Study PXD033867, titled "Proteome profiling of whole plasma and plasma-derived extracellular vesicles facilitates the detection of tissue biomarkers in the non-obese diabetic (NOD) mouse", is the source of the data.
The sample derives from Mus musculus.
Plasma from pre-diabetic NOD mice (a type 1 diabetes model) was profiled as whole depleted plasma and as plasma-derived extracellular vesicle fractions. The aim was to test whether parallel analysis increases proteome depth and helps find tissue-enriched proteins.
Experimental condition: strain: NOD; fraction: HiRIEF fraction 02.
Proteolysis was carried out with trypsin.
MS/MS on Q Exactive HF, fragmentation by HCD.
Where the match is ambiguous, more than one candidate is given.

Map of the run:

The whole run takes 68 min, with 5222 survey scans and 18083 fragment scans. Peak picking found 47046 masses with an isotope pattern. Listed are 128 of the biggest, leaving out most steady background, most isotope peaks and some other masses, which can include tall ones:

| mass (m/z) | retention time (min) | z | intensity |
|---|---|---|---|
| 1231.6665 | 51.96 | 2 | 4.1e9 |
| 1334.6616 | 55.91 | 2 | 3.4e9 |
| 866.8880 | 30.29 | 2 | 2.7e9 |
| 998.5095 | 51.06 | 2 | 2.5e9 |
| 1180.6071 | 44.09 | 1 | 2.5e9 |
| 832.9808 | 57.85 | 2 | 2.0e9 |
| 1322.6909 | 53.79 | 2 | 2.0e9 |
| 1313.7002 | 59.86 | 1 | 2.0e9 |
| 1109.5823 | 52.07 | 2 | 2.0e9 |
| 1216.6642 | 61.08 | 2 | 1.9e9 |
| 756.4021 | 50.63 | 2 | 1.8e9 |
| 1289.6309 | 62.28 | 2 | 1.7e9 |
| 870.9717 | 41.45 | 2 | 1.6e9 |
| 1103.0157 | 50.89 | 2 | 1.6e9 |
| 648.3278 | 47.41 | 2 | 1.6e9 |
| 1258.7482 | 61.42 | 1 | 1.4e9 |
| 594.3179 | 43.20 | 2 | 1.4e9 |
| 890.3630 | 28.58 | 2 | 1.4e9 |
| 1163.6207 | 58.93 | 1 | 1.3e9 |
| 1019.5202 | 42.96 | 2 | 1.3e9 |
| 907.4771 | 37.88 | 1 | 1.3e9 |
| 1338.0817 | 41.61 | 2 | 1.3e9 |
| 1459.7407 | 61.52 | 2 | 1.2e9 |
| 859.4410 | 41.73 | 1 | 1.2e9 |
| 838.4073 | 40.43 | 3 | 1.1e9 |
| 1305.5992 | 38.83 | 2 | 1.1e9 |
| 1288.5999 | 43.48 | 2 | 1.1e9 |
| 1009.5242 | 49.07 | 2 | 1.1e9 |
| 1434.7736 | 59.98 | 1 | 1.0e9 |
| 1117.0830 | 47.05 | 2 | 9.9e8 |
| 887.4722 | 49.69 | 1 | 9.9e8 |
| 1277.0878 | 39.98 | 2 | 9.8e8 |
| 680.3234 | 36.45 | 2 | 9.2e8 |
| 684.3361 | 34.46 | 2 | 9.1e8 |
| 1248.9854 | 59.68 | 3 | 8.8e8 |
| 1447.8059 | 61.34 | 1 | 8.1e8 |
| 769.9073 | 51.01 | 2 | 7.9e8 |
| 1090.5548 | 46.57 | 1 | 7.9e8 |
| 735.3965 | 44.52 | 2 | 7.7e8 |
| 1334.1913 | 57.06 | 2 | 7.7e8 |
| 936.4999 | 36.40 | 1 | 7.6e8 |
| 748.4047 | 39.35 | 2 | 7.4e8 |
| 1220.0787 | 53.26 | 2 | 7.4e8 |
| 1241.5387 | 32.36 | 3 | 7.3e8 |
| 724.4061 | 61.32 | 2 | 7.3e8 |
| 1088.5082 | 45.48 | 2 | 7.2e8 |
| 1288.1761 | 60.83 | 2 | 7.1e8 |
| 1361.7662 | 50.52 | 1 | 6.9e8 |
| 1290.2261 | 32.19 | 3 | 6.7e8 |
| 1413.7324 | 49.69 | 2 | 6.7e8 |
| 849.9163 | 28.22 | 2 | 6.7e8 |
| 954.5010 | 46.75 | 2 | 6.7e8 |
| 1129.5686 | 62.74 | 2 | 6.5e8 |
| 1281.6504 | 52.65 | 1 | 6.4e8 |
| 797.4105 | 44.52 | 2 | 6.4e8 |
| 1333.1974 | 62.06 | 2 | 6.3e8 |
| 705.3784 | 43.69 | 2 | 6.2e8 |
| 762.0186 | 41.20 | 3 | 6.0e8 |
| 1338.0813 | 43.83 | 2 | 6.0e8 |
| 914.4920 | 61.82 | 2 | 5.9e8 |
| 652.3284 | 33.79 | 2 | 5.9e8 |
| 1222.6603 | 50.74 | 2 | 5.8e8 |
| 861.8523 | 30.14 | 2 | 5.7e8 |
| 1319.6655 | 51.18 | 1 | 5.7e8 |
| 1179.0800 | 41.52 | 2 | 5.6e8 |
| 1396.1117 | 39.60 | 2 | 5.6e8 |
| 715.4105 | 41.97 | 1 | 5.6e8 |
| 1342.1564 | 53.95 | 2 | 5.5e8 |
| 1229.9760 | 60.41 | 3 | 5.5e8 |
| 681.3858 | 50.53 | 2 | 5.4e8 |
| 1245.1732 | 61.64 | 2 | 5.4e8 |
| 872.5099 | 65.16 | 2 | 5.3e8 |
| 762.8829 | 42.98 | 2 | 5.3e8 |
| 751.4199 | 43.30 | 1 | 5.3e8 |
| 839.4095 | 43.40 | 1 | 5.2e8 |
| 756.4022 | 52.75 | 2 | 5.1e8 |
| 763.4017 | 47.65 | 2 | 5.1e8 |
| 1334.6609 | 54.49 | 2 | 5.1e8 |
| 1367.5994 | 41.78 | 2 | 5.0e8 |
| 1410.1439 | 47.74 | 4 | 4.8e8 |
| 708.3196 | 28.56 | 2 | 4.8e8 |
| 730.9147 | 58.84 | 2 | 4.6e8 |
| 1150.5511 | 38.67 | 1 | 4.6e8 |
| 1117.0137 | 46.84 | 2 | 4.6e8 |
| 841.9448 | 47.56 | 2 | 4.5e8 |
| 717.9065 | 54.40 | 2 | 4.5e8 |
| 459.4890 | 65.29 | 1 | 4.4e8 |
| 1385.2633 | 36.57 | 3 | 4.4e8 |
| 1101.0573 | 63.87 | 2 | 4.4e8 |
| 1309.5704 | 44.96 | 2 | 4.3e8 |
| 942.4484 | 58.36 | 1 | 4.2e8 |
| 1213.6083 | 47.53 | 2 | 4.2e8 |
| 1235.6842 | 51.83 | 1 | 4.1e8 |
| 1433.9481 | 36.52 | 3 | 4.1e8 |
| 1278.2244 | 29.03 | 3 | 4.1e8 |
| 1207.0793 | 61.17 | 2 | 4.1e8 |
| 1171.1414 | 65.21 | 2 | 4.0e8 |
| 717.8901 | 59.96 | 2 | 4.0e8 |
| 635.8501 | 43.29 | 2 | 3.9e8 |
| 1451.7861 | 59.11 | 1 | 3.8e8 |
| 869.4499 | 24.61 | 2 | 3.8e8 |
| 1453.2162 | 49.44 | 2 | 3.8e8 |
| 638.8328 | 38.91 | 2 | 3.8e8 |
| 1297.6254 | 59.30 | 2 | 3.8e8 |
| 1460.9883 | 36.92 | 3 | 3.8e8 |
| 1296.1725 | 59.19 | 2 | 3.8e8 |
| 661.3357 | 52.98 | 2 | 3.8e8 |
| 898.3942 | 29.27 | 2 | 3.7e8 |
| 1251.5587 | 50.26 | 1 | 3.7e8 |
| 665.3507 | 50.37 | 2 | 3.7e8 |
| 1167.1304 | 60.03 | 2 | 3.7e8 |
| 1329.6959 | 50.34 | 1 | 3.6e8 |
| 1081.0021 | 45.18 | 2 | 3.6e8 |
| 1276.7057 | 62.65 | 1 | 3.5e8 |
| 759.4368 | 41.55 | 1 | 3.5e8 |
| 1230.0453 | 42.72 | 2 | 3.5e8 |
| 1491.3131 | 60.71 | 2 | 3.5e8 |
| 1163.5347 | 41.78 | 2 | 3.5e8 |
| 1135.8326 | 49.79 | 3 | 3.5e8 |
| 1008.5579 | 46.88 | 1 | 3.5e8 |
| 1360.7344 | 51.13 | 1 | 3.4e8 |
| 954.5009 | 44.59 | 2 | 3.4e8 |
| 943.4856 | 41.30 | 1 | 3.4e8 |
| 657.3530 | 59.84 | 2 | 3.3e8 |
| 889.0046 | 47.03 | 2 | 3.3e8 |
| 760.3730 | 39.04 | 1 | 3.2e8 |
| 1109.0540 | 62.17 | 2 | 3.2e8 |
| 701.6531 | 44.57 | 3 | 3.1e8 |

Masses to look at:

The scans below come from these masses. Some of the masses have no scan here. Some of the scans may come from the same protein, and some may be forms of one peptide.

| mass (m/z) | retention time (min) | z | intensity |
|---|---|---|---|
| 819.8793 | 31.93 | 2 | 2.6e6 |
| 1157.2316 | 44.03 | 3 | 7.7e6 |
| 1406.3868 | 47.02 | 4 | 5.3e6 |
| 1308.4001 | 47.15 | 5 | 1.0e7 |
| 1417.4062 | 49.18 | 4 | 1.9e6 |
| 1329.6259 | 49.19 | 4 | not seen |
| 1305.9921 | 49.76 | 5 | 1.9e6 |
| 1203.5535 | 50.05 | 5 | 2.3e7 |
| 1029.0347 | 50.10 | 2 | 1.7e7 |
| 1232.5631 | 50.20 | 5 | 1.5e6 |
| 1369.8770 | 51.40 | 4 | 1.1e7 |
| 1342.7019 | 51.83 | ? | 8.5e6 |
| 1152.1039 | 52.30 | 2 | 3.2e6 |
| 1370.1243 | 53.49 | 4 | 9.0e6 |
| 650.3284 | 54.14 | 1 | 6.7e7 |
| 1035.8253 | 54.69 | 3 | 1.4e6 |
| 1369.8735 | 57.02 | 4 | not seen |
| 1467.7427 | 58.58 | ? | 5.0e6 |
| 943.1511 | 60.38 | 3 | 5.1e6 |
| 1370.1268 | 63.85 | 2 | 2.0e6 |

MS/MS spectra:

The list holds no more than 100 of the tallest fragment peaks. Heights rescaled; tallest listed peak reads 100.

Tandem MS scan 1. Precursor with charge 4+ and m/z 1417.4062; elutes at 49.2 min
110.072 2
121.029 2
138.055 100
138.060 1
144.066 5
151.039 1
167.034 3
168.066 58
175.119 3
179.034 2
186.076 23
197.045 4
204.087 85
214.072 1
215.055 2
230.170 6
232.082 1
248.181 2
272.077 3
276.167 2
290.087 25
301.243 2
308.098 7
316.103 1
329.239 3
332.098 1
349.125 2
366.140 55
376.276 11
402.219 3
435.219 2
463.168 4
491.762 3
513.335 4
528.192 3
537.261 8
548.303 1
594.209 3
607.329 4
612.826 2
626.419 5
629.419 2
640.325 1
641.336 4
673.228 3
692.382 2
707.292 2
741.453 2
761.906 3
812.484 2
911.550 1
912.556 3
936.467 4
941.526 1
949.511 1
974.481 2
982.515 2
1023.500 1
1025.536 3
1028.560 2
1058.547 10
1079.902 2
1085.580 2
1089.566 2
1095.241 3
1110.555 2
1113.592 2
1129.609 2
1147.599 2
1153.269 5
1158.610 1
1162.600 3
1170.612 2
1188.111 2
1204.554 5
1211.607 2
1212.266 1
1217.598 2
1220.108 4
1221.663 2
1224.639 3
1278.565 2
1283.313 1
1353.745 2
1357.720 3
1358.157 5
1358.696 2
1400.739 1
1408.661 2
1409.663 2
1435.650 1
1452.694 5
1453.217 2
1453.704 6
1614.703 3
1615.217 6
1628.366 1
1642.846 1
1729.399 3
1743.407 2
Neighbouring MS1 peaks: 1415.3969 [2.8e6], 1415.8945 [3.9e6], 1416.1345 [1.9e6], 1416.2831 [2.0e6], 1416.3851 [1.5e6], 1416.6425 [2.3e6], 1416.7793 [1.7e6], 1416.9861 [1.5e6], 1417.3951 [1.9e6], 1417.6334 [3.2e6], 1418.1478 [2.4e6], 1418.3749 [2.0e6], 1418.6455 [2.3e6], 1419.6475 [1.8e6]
Sequences that fit: no confident match

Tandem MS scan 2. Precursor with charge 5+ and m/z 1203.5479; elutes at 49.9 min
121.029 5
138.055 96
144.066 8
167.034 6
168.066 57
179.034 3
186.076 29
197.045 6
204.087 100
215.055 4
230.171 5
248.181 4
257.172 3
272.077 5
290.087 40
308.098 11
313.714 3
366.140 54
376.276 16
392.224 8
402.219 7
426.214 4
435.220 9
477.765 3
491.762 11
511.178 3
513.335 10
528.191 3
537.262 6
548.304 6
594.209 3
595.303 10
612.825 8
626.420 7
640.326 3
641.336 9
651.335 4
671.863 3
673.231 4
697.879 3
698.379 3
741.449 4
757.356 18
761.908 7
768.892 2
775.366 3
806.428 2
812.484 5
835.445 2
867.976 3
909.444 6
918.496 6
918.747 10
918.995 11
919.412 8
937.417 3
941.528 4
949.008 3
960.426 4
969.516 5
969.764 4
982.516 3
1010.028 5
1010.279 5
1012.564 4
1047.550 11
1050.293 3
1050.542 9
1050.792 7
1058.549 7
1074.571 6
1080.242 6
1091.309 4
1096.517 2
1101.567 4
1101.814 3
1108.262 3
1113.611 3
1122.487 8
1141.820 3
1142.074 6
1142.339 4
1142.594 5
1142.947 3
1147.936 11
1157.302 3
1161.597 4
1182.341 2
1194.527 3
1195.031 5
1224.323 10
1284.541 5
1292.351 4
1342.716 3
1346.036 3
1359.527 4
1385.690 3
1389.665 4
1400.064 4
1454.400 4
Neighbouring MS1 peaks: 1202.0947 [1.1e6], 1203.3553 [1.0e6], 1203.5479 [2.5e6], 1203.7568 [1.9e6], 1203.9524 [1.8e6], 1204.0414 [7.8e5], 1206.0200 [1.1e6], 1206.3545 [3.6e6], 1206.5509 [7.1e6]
Sequences that fit:
* [+229.1629]-GDTHTQILEGLQFNLTQTAEADIHK[+229.1629] plus an N-glycan near 2774 Da; its composition is open, taking the precursor as the M+1 isotope peak, 0.90
Source protein: a variant or close relative of Alpha-1-antitrypsin 1-2 (Serpina1b, P22599)
Fragment annotation:
138.06	ox HexNAc fragment
144.07	ox HexNAc fragment
168.07	ox HexNAc-2H2O
186.08	ox HexNAc-H2O
204.09	ox HexNAc
230.17	cleaved tag
257.17	y2 2+
313.71	y3 2+
366.14	ox HexHexNAc
376.28	y1
402.22	b2
426.21	b6-H2O 2+
435.22	b6 2+
491.76	b7 2+
513.34	y2
528.19	ox Hex2HexNAc
548.30	b8 2+
612.83	b9 2+
626.42	y3
640.33	b4
641.34	b10 2+
671.86	y10 2+
697.88	b11 2+
698.38	b11 2+ isotope
741.45	y4
761.91	b12 2+
812.48	y5
835.45	b13 2+
941.53	y6
949.01	b15 2+
982.52	b7
1012.56	y7
1080.24	Y0 3+
1113.61	y8
1147.94	Y1 3+
1342.72	y10

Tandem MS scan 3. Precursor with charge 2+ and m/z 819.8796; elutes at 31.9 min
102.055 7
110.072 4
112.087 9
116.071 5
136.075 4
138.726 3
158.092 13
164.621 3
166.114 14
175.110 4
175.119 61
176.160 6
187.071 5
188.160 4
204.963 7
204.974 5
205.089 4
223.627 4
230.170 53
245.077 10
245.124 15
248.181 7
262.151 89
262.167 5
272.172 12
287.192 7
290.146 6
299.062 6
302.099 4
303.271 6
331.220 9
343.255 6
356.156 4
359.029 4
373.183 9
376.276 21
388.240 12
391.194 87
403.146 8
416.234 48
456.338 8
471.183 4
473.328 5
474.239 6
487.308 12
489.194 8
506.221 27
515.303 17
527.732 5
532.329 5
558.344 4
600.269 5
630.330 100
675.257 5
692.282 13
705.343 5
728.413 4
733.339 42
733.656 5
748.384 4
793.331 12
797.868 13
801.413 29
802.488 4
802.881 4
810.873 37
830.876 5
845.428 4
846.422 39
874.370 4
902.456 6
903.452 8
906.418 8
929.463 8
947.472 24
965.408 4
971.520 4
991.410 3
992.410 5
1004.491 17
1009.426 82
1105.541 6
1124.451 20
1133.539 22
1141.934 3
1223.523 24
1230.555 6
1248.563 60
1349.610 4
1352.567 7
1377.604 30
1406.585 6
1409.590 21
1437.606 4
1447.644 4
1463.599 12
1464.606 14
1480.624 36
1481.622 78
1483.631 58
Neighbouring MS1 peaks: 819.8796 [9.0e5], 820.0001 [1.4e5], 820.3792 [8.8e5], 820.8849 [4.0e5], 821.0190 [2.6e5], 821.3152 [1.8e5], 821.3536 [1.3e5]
Sequences that fit:
* [+229.1629]-EVDC[+57.0215]ITGEDESR, 0.99
Source protein: Complement factor I (Cfi, Q61129)
Fragment annotation:
102.06	immonium E
112.09	immonium R-NH3
158.09	y1-NH3
175.12	y1
230.17	cleaved tag
245.12	y2-NH3
262.15	y2
302.10	internal GED
331.22	a1
373.18	y3-H2O
391.19	y3
403.15	internal TGED
489.19	y4-NH3
506.22	y4
675.26	y6-NH3
692.28	y6
705.34	a4
733.34	b4
793.33	y7
810.87	precursor-H2O 2+
846.42	b5
906.42	y8
929.46	b6-H2O
947.47	b6
1004.49	b7
1105.54	a8
1133.54	b8
1230.56	b9-H2O
1248.56	b9
1349.61	a10
1377.60	b10

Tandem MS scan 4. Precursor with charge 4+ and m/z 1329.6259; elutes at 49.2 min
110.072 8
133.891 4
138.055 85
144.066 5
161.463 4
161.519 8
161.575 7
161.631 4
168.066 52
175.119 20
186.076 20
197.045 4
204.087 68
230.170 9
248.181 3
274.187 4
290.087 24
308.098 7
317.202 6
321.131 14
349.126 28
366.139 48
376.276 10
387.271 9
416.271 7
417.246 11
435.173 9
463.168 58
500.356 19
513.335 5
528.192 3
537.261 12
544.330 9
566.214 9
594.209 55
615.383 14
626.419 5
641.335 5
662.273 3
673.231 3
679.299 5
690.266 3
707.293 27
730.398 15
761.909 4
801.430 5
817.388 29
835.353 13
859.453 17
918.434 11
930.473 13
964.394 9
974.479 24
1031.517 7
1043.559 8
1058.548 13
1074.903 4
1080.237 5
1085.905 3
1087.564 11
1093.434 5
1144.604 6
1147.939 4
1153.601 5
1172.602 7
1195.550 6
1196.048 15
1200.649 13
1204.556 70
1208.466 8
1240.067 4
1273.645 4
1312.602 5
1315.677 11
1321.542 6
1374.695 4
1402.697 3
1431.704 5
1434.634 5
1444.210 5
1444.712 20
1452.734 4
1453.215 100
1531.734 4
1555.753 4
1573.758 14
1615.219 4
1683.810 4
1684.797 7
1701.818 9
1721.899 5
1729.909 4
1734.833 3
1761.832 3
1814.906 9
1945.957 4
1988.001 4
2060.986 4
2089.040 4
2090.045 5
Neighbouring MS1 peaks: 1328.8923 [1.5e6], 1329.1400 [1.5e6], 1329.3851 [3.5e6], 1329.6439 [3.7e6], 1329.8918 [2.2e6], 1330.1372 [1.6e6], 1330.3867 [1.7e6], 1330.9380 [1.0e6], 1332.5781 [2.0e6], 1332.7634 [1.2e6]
Sequences that fit:
* [+229.1629]-GDTHTQILEGLQFNLTQTAEADIHK[+229.1629] plus an N-glycan near 2077 Da; its composition is open, 0.90
Source protein: a variant or close relative of Alpha-1-antitrypsin 1-2 (Serpina1b, P22599)
Fragment annotation:
110.07	immonium H
138.06	ox HexNAc fragment
144.07	ox HexNAc fragment
168.07	ox HexNAc-2H2O
186.08	ox HexNAc-H2O
204.09	ox HexNAc
230.17	cleaved tag
366.14	ox HexHexNAc
376.28	y1
513.34	y2
528.19	ox Hex2HexNAc
626.42	y3
641.34	b10 2+
761.91	b12 2+
1080.24	Y0 3+
1147.94	Y1 3+

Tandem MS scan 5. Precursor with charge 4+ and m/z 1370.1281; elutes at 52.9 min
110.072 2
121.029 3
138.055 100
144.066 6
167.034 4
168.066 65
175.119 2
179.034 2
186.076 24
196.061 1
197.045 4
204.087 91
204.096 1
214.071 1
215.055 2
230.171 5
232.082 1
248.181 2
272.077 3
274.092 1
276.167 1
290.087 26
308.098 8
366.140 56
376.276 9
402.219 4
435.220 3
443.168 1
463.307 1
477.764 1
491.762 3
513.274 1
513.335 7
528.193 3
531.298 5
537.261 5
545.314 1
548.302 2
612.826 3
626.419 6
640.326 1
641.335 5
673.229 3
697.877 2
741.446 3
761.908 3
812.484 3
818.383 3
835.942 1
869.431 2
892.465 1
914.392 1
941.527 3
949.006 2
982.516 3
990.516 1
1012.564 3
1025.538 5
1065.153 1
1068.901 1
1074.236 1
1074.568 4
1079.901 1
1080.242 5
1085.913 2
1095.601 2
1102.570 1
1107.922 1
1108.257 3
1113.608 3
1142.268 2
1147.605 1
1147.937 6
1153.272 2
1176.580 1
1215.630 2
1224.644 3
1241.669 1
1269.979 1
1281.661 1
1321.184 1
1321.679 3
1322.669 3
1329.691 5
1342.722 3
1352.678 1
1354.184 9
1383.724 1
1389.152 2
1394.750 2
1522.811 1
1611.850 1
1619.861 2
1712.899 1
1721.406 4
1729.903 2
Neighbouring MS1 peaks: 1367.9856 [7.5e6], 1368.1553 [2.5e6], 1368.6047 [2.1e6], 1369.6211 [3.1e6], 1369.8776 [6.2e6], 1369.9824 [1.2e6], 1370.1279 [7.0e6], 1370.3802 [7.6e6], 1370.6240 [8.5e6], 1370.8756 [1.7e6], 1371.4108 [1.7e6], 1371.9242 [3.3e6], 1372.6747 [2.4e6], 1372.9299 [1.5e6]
Sequences that fit:
* [+229.1629]-GDTHTQILEGLQFN[+2236.7623]LTQTAEADIHK[+229.1629] selected as M+2, 0.90
Source protein: a variant or close relative of Alpha-1-antitrypsin 1-2 (Serpina1b, P22599)
Fragment annotation:
110.07	immonium H
138.06	ox HexNAc fragment
144.07	ox HexNAc fragment
168.07	ox HexNAc-2H2O
186.08	ox HexNAc-H2O
204.09	ox HexNAc
230.17	cleaved tag
290.09	ox NeuGc-H2O
308.10	ox NeuGc
366.14	ox HexHexNAc
376.28	y1
402.22	b2
435.22	b6 2+
491.76	b7 2+
513.34	y2
528.19	ox Hex2HexNAc
548.30	b8 2+
612.83	b9 2+
626.42	y3
640.33	b4
641.34	b10 2+
697.88	b11 2+
741.45	y4
761.91	b12 2+
812.48	y5
869.43	b6
892.47	b14 2+
941.53	y6
949.01	b15 2+
982.52	b7
990.52	b16-H2O 2+
1012.56	y7
1080.24	Y0 3+
1095.60	b8
1113.61	y8
1147.94	Y1 3+
1215.63	Y2 3+
1224.64	b9
1241.67	y9
1281.66	b10
1342.72	y10
1394.75	b11
1522.81	b12
1619.86	Y0 2+
1721.41	Y1 2+

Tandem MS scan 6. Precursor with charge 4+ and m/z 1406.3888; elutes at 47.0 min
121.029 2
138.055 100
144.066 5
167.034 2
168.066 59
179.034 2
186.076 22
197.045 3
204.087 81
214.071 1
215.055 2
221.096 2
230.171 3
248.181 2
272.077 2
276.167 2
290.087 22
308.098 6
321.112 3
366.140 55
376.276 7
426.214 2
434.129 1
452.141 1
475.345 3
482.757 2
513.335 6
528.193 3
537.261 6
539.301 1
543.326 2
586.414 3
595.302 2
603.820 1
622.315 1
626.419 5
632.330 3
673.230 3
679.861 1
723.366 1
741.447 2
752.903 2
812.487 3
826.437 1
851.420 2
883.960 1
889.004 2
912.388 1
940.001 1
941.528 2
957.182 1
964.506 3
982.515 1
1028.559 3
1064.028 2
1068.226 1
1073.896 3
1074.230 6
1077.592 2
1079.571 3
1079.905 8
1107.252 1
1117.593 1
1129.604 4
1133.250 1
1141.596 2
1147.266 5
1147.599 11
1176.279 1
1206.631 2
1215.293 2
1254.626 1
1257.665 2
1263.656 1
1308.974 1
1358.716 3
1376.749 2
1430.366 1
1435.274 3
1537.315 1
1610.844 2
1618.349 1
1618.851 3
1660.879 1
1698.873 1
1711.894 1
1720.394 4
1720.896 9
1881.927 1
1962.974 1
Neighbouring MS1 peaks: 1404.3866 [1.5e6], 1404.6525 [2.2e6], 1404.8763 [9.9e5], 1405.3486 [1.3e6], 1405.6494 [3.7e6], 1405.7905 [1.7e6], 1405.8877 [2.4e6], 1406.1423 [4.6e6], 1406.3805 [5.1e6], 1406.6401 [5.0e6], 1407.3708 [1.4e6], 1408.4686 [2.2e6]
Sequences that fit: unassigned

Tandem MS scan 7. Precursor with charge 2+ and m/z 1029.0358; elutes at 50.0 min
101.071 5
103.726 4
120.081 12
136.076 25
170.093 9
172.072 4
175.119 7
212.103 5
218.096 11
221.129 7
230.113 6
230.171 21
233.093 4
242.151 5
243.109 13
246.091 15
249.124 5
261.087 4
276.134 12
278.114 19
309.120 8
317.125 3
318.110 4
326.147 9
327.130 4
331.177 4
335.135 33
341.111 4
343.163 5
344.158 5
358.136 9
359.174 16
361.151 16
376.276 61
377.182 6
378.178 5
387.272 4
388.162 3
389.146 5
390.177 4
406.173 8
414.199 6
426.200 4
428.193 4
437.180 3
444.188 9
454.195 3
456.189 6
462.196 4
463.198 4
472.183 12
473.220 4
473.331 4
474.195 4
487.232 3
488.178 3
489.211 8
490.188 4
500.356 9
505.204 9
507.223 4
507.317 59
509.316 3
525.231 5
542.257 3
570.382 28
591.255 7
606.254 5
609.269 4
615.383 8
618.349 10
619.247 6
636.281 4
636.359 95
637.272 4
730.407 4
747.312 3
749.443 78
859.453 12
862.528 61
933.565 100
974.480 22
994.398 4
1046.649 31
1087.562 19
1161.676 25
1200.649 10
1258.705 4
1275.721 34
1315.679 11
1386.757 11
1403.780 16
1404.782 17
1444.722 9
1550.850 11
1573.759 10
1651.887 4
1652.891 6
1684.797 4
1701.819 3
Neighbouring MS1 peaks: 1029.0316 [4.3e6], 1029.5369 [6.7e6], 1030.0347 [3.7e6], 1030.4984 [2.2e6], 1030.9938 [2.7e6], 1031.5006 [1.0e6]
Sequences that fit:
* YNGATFQNDIALIEMK[+229.1629], 0.99
Source protein: Complement factor I (Cfi, Q61129)
Fragment annotation:
101.07	immonium Q
120.08	immonium F
136.08	immonium Y
172.07	internal NG
212.10	internal GAT-H2O
221.13	internal TF-CO
230.11	internal GAT
230.17	cleaved tag
243.11	internal QN
249.12	internal TF
261.09	b2-NH3
276.13	internal FQ
278.11	b2
317.13	b3-H2O
318.11	b3-NH3
335.14	b3
343.16	internal NDI
344.16	internal NGAT
358.14	internal QND
359.17	internal TFQ-H2O
376.28	y1
377.18	internal TFQ
378.18	a4
388.16	b4-H2O
389.15	b4-NH3
390.18	internal FQN
406.17	b4
414.20	internal NDIA
489.21	b5-H2O
490.19	b5-NH3
505.20	internal FQND
507.22	b5
507.32	y2
618.35	y3-H2O
636.28	b6-H2O
636.36	y3
749.44	y4
862.53	y5
933.57	y6
994.40	b9-NH3
1046.65	y7
1161.68	y8
1275.72	y9
1386.76	y10-NH3
1403.78	y10
1404.78	y10 isotope
1550.85	y11
1651.89	y12
1652.89	y12 isotope

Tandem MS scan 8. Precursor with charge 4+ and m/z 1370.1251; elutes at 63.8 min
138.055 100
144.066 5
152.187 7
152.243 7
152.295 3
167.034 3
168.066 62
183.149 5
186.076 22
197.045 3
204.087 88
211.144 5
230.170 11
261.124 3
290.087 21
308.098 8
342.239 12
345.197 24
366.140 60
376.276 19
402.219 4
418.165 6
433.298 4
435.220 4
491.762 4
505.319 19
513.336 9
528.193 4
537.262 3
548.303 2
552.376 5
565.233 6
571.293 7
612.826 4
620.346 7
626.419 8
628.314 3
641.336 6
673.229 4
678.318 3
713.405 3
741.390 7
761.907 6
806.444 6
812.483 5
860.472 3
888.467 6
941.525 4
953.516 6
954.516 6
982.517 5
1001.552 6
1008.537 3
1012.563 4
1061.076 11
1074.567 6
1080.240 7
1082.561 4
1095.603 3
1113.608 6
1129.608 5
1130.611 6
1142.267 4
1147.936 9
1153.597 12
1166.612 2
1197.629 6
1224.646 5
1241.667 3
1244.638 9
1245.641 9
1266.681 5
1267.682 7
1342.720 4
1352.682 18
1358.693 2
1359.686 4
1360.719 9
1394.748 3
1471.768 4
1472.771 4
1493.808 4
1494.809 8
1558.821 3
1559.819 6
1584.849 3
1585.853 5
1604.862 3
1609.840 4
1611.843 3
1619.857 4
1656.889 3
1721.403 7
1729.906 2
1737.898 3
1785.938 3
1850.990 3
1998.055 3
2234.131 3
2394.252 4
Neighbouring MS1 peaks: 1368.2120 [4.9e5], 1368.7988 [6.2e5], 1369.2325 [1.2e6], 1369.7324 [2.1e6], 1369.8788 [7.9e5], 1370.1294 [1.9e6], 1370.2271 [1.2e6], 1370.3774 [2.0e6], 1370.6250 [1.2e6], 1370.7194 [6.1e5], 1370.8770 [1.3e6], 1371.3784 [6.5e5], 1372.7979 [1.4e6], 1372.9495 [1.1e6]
Sequences that fit:
* [+229.1629]-GDTHTQILEGLQFN[+2236.7623]LTQTAEADIHK[+229.1629] selected as M+2, 0.90
Source protein: a variant or close relative of Alpha-1-antitrypsin 1-2 (Serpina1b, P22599)
Fragment annotation:
138.06	ox HexNAc fragment
144.07	ox HexNAc fragment
168.07	ox HexNAc-2H2O
186.08	ox HexNAc-H2O
204.09	ox HexNAc
230.17	cleaved tag
290.09	ox NeuGc-H2O
308.10	ox NeuGc
366.14	ox HexHexNAc
376.28	y1
402.22	b2
435.22	b6 2+
491.76	b7 2+
513.34	y2
528.19	ox Hex2HexNAc
548.30	b8 2+
612.83	b9 2+
626.42	y3
641.34	b10 2+
761.91	b12 2+
812.48	y5
941.53	y6
954.52	a7
982.52	b7
1012.56	y7
1080.24	Y0 3+
1095.60	b8
1113.61	y8
1147.94	Y1 3+
1224.65	b9
1241.67	y9
1342.72	y10
1394.75	b11
1619.86	Y0 2+
1721.40	Y1 2+
1998.06	b16

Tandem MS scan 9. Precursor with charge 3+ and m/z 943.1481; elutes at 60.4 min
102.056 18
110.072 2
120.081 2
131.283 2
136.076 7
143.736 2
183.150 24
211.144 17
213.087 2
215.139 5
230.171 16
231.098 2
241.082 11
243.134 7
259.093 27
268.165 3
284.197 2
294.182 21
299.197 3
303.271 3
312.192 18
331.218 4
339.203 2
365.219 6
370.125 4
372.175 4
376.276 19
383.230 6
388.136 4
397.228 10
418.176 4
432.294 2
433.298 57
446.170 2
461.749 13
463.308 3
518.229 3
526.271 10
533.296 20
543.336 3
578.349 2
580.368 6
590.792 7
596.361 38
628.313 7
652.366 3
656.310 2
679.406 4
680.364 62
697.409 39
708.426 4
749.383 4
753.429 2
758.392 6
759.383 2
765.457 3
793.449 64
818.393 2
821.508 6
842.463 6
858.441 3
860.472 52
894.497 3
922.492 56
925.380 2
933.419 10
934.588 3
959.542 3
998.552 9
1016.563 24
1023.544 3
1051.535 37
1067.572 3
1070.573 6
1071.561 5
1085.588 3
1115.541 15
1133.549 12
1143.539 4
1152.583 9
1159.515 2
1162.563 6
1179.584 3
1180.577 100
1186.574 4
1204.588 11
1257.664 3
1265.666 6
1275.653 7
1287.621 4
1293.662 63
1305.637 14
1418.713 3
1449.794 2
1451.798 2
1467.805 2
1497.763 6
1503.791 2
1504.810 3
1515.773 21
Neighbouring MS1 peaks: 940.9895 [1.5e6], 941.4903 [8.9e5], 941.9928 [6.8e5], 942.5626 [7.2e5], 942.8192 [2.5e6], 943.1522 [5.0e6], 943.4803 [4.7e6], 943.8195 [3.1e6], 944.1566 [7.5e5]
Sequences that fit: unknown

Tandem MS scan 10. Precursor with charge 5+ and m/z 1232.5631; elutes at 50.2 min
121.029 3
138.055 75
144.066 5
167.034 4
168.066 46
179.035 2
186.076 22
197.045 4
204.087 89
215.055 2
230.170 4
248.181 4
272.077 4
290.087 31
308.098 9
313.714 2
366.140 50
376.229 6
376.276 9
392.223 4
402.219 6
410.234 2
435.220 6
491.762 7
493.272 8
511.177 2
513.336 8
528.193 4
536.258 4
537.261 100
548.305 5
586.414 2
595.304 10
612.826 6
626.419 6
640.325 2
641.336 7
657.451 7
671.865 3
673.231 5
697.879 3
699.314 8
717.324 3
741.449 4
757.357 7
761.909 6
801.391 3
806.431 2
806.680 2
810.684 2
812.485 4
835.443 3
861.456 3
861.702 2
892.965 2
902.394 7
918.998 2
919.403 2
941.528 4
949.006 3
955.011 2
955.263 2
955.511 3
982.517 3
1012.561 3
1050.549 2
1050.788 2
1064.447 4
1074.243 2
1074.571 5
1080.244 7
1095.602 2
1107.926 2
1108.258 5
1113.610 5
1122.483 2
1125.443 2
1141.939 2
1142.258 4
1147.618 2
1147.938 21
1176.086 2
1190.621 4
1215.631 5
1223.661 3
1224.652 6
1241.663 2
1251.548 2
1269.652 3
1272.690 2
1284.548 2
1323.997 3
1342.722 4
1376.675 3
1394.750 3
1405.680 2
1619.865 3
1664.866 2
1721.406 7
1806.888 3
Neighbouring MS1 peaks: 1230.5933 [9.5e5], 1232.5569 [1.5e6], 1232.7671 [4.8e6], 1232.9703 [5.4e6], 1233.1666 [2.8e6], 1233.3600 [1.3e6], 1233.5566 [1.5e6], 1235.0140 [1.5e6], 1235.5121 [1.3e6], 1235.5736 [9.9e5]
Sequences that fit:
* [+229.1629]-GDTHTQILEGLQFNLTQTAEADIHK[+229.1629] plus an N-glycan near 2920 Da; its composition is open, 0.90
Source protein: a variant or close relative of Alpha-1-antitrypsin 1-2 (Serpina1b, P22599)
Fragment annotation:
138.06	ox HexNAc fragment
144.07	ox HexNAc fragment
168.07	ox HexNAc-2H2O
186.08	ox HexNAc-H2O
204.09	ox HexNAc
230.17	cleaved tag
313.71	y3 2+
366.14	ox HexHexNAc
376.28	y1
402.22	b2
435.22	b6 2+
491.76	b7 2+
513.34	y2
528.19	ox Hex2HexNAc
548.31	b8 2+
612.83	b9 2+
626.42	y3
640.33	b4
641.34	b10 2+
671.87	y10 2+
697.88	b11 2+
741.45	y4
761.91	b12 2+
812.49	y5
835.44	b13 2+
941.53	y6
949.01	b15 2+
982.52	b7
1012.56	y7
1080.24	Y0 3+
1095.60	b8
1113.61	y8
1147.94	Y1 3+
1215.63	Y2 3+
1223.66	y9-H2O
1224.65	b9
1241.66	y9
1269.65	Y3 3+
1342.72	y10
1394.75	b11
1619.87	Y0 2+
1721.41	Y1 2+

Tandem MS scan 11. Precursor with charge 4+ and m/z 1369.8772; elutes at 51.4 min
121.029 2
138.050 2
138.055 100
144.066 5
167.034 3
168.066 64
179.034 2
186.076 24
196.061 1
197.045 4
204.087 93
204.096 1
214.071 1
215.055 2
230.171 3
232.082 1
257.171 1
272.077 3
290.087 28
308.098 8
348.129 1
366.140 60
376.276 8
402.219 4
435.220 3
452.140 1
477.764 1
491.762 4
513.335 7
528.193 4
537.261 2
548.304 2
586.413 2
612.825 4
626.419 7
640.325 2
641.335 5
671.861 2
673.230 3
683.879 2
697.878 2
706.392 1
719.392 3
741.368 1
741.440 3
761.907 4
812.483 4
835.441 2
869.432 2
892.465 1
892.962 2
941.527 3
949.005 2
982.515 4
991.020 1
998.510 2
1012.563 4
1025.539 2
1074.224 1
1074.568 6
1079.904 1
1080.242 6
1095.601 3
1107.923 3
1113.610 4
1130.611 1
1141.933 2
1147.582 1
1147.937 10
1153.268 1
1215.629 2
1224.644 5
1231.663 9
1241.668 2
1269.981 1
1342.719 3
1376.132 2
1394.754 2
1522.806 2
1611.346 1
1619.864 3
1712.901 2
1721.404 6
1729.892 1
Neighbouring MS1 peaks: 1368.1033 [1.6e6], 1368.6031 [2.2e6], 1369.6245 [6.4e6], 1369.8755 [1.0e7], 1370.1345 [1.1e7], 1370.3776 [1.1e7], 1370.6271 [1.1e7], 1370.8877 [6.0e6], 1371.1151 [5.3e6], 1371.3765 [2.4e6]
Sequences that fit:
* [+229.1629]-GDTHTQILEGLQFN[+2236.7623]LTQTAEADIHK[+229.1629] selected as M+1, 0.90
Source protein: a variant or close relative of Alpha-1-antitrypsin 1-2 (Serpina1b, P22599)
Fragment annotation:
138.06	ox HexNAc fragment
144.07	ox HexNAc fragment
168.07	ox HexNAc-2H2O
186.08	ox HexNAc-H2O
204.09	ox HexNAc
230.17	cleaved tag
257.17	y2 2+
290.09	ox NeuGc-H2O
308.10	ox NeuGc
366.14	ox HexHexNAc
376.28	y1
402.22	b2
435.22	b6 2+
491.76	b7 2+
513.34	y2
528.19	ox Hex2HexNAc
548.30	b8 2+
612.83	b9 2+
626.42	y3
640.33	b4
641.34	b10 2+
671.86	y10 2+
697.88	b11 2+
719.39	y11-H2O 2+
741.37	b5
741.44	y4
761.91	b12 2+
812.48	y5
835.44	b13 2+
869.43	b6
892.47	b14 2+
892.96	b14 2+ isotope
941.53	y6
949.01	b15 2+
982.52	b7
991.02	b16-NH3 2+
1012.56	y7
1080.24	Y0 3+
1095.60	b8
1113.61	y8
1147.94	Y1 3+
1215.63	Y2 3+
1224.64	b9
1241.67	y9
1342.72	y10
1394.75	b11
1522.81	b12
1619.86	Y0 2+
1721.40	Y1 2+

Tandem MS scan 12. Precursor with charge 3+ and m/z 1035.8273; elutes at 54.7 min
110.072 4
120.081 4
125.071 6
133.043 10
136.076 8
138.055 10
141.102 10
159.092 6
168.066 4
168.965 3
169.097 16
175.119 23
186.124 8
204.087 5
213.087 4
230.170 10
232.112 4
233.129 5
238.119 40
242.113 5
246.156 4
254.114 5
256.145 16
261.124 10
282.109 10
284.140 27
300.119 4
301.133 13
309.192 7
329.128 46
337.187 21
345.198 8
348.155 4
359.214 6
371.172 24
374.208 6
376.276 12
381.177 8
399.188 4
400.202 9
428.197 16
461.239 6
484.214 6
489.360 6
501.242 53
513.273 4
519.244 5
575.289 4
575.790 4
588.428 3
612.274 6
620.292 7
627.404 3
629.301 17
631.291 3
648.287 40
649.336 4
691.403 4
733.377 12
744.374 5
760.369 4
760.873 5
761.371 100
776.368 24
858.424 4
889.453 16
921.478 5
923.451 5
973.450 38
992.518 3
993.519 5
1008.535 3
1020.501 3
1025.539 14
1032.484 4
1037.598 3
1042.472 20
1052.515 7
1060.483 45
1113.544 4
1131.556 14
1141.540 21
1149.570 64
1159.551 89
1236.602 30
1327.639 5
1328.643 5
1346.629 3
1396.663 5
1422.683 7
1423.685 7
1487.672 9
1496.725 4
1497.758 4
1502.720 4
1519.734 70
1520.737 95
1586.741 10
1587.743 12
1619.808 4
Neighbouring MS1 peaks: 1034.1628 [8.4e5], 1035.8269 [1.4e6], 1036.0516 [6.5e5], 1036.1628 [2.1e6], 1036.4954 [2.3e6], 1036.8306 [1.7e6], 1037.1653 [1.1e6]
Sequences that fit:
* [+229.1629]-EC[+57.0215]ELPN[+0.9840]SVPAC[+57.0215]VPWSPYLFQPNDR, 0.99
Source protein: Complement factor I (Cfi, Q61129)
Fragment annotation:
120.08	immonium F
133.04	immonium C(cam)
136.08	immonium Y
141.10	internal PA-CO
159.09	immonium W
169.10	internal PA
175.12	y1
213.09	internal PN[+0.9840]
230.17	cleaved tag
233.13	internal PY-CO
256.15	internal PW-CO
261.12	internal PY
282.11	internal PN[+0.9840]S-H2O
284.14	internal PW
300.12	internal PN[+0.9840]S
329.13	internal PAC[+57.0215]
348.16	internal SPY
359.21	b1
371.17	internal PWS
374.21	internal PYL
399.19	internal PN[+0.9840]SV
428.20	internal VPAC[+57.0215]
461.24	internal SPYL
484.21	y4-NH3
501.24	y4
519.24	b2
575.29	y9 2+
575.79	y9 2+ isotope
612.27	y5-NH3
620.29	a3
629.30	y5
631.29	internal PWSPY
648.29	b3
649.34	internal PYLFQ
733.38	a4
744.37	internal PWSPYL
760.37	y12 2+
760.87	y12 2+ isotope
761.37	b4
776.37	y6
858.42	b5
889.45	y7
973.45	b6
1032.48	a7
1042.47	b7-H2O
1052.52	y8
1060.48	b7
1131.56	y9-H2O
1141.54	b8-H2O
1149.57	y9
1159.55	b8
1236.60	y10
1327.64	b10
1328.64	b10 isotope
1422.68	y11
1423.69	y11 isotope
1487.67	b11
1502.72	y12-NH3
1519.73	y12
1520.74	y12 isotope
1586.74	b12
1587.74	b12 isotope

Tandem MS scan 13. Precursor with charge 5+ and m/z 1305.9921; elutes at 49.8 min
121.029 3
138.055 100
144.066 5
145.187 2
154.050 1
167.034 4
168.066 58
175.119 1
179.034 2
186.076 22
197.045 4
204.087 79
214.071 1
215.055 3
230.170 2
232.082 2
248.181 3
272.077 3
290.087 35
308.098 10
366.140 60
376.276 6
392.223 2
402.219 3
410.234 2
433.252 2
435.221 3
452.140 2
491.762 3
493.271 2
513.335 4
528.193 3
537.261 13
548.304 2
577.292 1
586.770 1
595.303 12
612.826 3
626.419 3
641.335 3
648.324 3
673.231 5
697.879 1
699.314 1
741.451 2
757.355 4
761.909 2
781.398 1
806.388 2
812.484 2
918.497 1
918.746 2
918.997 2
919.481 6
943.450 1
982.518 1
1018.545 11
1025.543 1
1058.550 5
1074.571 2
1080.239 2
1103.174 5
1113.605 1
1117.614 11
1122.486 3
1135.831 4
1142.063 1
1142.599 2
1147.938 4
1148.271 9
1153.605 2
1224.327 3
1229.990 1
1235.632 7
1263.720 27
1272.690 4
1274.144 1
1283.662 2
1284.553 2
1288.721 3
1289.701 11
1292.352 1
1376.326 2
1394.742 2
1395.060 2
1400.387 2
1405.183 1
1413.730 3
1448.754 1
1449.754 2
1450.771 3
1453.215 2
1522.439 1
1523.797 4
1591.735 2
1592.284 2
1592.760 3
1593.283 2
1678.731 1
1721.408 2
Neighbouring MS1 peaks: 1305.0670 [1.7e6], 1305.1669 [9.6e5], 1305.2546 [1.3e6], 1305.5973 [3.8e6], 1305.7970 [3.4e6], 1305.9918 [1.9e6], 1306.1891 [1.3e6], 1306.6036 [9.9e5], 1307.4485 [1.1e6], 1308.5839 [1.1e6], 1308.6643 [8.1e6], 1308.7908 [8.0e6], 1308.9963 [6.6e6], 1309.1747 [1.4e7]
Sequences that fit:
* [+229.1629]-GDTHTQILEGLQFNLTQTAEADIHK[+229.1629] plus an N-glycan near 3285 Da; its composition is open, taking the precursor as the M+2 isotope peak, 0.90
Source protein: a variant or close relative of Alpha-1-antitrypsin 1-2 (Serpina1b, P22599)
Fragment annotation:
138.06	ox HexNAc fragment
144.07	ox HexNAc fragment
168.07	ox HexNAc-2H2O
186.08	ox HexNAc-H2O
204.09	ox HexNAc
230.17	cleaved tag
366.14	ox HexHexNAc
376.28	y1
402.22	b2
435.22	b6 2+
491.76	b7 2+
513.34	y2
528.19	ox Hex2HexNAc
548.30	b8 2+
612.83	b9 2+
626.42	y3
641.34	b10 2+
697.88	b11 2+
741.45	y4
761.91	b12 2+
812.48	y5
982.52	b7
1080.24	Y0 3+
1113.61	y8
1147.94	Y1 3+
1148.27	Y1 3+ isotope
1394.74	b11
1721.41	Y1 2+

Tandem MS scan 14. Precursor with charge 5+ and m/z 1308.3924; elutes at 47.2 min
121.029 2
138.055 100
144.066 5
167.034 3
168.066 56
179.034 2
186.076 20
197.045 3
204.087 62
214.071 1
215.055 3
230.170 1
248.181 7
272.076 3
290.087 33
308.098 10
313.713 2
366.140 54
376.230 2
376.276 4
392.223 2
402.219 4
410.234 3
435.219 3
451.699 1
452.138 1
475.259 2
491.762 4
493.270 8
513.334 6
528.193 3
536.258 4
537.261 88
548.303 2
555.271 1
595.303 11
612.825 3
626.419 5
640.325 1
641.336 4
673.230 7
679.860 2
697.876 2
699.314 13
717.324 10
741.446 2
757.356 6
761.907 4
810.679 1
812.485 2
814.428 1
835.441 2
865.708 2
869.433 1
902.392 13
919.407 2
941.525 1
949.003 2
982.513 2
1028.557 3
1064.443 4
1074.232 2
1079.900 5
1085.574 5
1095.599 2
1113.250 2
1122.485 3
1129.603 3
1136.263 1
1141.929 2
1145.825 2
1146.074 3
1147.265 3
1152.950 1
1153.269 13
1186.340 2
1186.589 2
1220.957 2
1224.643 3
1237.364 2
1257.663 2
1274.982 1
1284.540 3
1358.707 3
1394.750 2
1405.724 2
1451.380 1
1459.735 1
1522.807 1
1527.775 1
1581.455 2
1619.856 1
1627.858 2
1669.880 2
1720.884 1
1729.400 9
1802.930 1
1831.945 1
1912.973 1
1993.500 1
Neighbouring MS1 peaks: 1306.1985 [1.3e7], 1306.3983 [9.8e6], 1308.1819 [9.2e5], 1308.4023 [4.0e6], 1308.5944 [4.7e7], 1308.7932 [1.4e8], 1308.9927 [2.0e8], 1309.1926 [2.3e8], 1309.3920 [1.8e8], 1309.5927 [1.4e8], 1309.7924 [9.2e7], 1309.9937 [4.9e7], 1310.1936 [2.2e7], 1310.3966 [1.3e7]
Sequences that fit: not identified

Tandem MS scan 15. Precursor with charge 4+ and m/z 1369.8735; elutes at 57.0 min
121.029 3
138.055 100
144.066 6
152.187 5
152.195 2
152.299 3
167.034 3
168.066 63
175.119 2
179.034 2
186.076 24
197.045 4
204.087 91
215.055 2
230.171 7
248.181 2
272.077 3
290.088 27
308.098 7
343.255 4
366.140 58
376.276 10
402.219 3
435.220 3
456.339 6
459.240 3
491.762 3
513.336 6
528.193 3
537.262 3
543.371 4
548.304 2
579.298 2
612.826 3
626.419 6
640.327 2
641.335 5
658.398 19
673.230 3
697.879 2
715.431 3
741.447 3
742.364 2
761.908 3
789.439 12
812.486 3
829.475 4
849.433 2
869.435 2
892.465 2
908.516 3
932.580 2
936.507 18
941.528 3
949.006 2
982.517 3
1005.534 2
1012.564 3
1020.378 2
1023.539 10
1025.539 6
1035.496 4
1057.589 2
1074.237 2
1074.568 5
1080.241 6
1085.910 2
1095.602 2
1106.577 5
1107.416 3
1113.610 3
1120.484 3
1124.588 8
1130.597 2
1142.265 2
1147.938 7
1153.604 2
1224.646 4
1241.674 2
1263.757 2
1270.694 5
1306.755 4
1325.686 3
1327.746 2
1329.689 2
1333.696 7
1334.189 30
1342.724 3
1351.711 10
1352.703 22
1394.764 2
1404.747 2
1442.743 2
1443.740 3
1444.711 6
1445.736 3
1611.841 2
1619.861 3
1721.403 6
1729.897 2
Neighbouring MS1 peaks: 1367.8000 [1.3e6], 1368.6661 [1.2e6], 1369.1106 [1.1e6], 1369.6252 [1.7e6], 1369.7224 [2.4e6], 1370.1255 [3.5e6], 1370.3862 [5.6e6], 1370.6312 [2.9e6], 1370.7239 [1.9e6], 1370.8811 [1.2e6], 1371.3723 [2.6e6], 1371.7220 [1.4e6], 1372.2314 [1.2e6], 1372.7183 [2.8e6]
Sequences that fit:
* [+229.1629]-GDTHTQILEGLQFN[+2236.7623]LTQTAEADIHK[+229.1629] selected as M+1, 0.90
Source protein: a variant or close relative of Alpha-1-antitrypsin 1-2 (Serpina1b, P22599)
Fragment annotation:
138.06	ox HexNAc fragment
144.07	ox HexNAc fragment
168.07	ox HexNAc-2H2O
186.08	ox HexNAc-H2O
204.09	ox HexNAc
230.17	cleaved tag
290.09	ox NeuGc-H2O
308.10	ox NeuGc
366.14	ox HexHexNAc
376.28	y1
402.22	b2
435.22	b6 2+
491.76	b7 2+
513.34	y2
528.19	ox Hex2HexNAc
548.30	b8 2+
612.83	b9 2+
626.42	y3
640.33	b4
641.34	b10 2+
697.88	b11 2+
741.45	y4
761.91	b12 2+
812.49	y5
869.44	b6
892.47	b14 2+
941.53	y6
949.01	b15 2+
982.52	b7
1012.56	y7
1080.24	Y0 3+
1095.60	b8
1113.61	y8
1147.94	Y1 3+
1224.65	b9
1241.67	y9
1325.69	y10-NH3
1342.72	y10
1619.86	Y0 2+
1721.40	Y1 2+

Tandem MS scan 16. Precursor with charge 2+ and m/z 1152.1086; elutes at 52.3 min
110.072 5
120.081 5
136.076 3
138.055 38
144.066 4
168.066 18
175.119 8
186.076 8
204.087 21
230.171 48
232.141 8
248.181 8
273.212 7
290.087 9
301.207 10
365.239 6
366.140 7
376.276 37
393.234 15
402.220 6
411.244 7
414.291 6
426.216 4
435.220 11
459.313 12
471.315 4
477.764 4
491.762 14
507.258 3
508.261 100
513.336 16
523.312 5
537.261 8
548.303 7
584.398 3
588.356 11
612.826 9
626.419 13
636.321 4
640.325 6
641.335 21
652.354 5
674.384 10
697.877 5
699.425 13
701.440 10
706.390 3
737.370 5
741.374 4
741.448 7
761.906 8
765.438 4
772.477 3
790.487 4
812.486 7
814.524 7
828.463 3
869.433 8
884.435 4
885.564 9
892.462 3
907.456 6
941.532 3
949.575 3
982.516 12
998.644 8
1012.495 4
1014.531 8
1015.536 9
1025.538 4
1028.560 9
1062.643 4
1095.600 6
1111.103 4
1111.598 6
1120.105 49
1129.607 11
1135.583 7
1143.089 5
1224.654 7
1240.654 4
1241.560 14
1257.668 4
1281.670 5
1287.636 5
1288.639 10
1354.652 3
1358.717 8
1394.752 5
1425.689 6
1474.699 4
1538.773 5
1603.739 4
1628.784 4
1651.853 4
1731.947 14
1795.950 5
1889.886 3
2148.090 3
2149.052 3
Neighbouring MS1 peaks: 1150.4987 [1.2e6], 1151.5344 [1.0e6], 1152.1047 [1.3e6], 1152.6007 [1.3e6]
Sequences that fit:
* [+229.1629]-YN[+0.9840]GATFQNDIALIEM[+15.9949]K[+229.1629], 0.99
Source protein: Complement factor I (Cfi, Q61129)
Fragment annotation:
120.08	immonium F
136.08	immonium Y
230.17	cleaved tag
365.24	a1
376.28	y1
393.23	b1
459.31	y2-CH4SO
508.26	b2
523.31	y2
588.36	y3-CH4SO
636.32	b4
652.35	y3
701.44	y4-CH4SO
737.37	b5
765.44	y4
814.52	y5-CH4SO
884.44	b6
885.56	y6-CH4SO
998.64	y7-CH4SO
1012.50	b7
1062.64	y7
1120.11	precursor-CH4SO 2+
1143.09	precursor-H2O 2+
1241.56	b9
1354.65	b10
1425.69	b11
1538.77	b12
1651.85	b13
1731.95	y14-CH4SO
1795.95	y14

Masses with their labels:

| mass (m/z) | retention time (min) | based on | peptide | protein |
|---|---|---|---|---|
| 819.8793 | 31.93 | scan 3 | [+229.1629]-EVDC[+57.0215]ITGEDESR | Cfi |
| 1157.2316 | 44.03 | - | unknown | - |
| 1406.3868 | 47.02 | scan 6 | unknown | - |
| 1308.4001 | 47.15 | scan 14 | unknown | - |
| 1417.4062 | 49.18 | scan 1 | unknown | - |
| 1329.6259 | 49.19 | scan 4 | [+229.1629]-GDTHTQILEGLQFNLTQTAEADIHK[+229.1629] carrying about 2077 Da of N-glycan of unsettled composition | a variant or close relative of Serpina1b |
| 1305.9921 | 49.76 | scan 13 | [+229.1629]-GDTHTQILEGLQFNLTQTAEADIHK[+229.1629] carrying about 3285 Da of N-glycan of unsettled composition, taking the precursor as the M+2 isotope peak | a variant or close relative of Serpina1b |
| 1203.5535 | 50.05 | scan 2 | [+229.1629]-GDTHTQILEGLQFNLTQTAEADIHK[+229.1629] plus an N-glycan near 2774 Da; its composition is open, taking the precursor as the M+1 isotope peak | a variant or close relative of Serpina1b |
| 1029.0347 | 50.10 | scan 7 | YNGATFQNDIALIEMK[+229.1629] | Cfi |
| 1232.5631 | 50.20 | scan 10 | [+229.1629]-GDTHTQILEGLQFNLTQTAEADIHK[+229.1629] with an N-glycan of about 2920 Da, composition not settled | a variant or close relative of Serpina1b |
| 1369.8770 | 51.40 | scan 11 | [+229.1629]-GDTHTQILEGLQFN[+2236.7623]LTQTAEADIHK[+229.1629] selected as M+1 | a variant or close relative of Serpina1b |
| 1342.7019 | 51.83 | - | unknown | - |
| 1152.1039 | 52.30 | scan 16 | [+229.1629]-YN[+0.9840]GATFQNDIALIEM[+15.9949]K[+229.1629] | Cfi |
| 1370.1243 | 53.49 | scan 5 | [+229.1629]-GDTHTQILEGLQFN[+2236.7623]LTQTAEADIHK[+229.1629] selected as M+2 | a variant or close relative of Serpina1b |
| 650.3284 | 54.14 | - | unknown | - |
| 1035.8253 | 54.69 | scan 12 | [+229.1629]-EC[+57.0215]ELPN[+0.9840]SVPAC[+57.0215]VPWSPYLFQPNDR | Cfi |
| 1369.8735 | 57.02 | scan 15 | [+229.1629]-GDTHTQILEGLQFN[+2236.7623]LTQTAEADIHK[+229.1629] selected as M+1 | a variant or close relative of Serpina1b |
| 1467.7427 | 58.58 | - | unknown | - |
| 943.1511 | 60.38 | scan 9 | unknown | - |
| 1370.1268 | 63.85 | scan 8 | [+229.1629]-GDTHTQILEGLQFN[+2236.7623]LTQTAEADIHK[+229.1629] selected as M+2 | a variant or close relative of Serpina1b |

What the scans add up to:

- Scans 3, 7, 12 and 16: 3 peptides of Complement factor I (Cfi, Q61129). These scans cover residues 286-297, 441-456 and 463-486 of its 603 residues.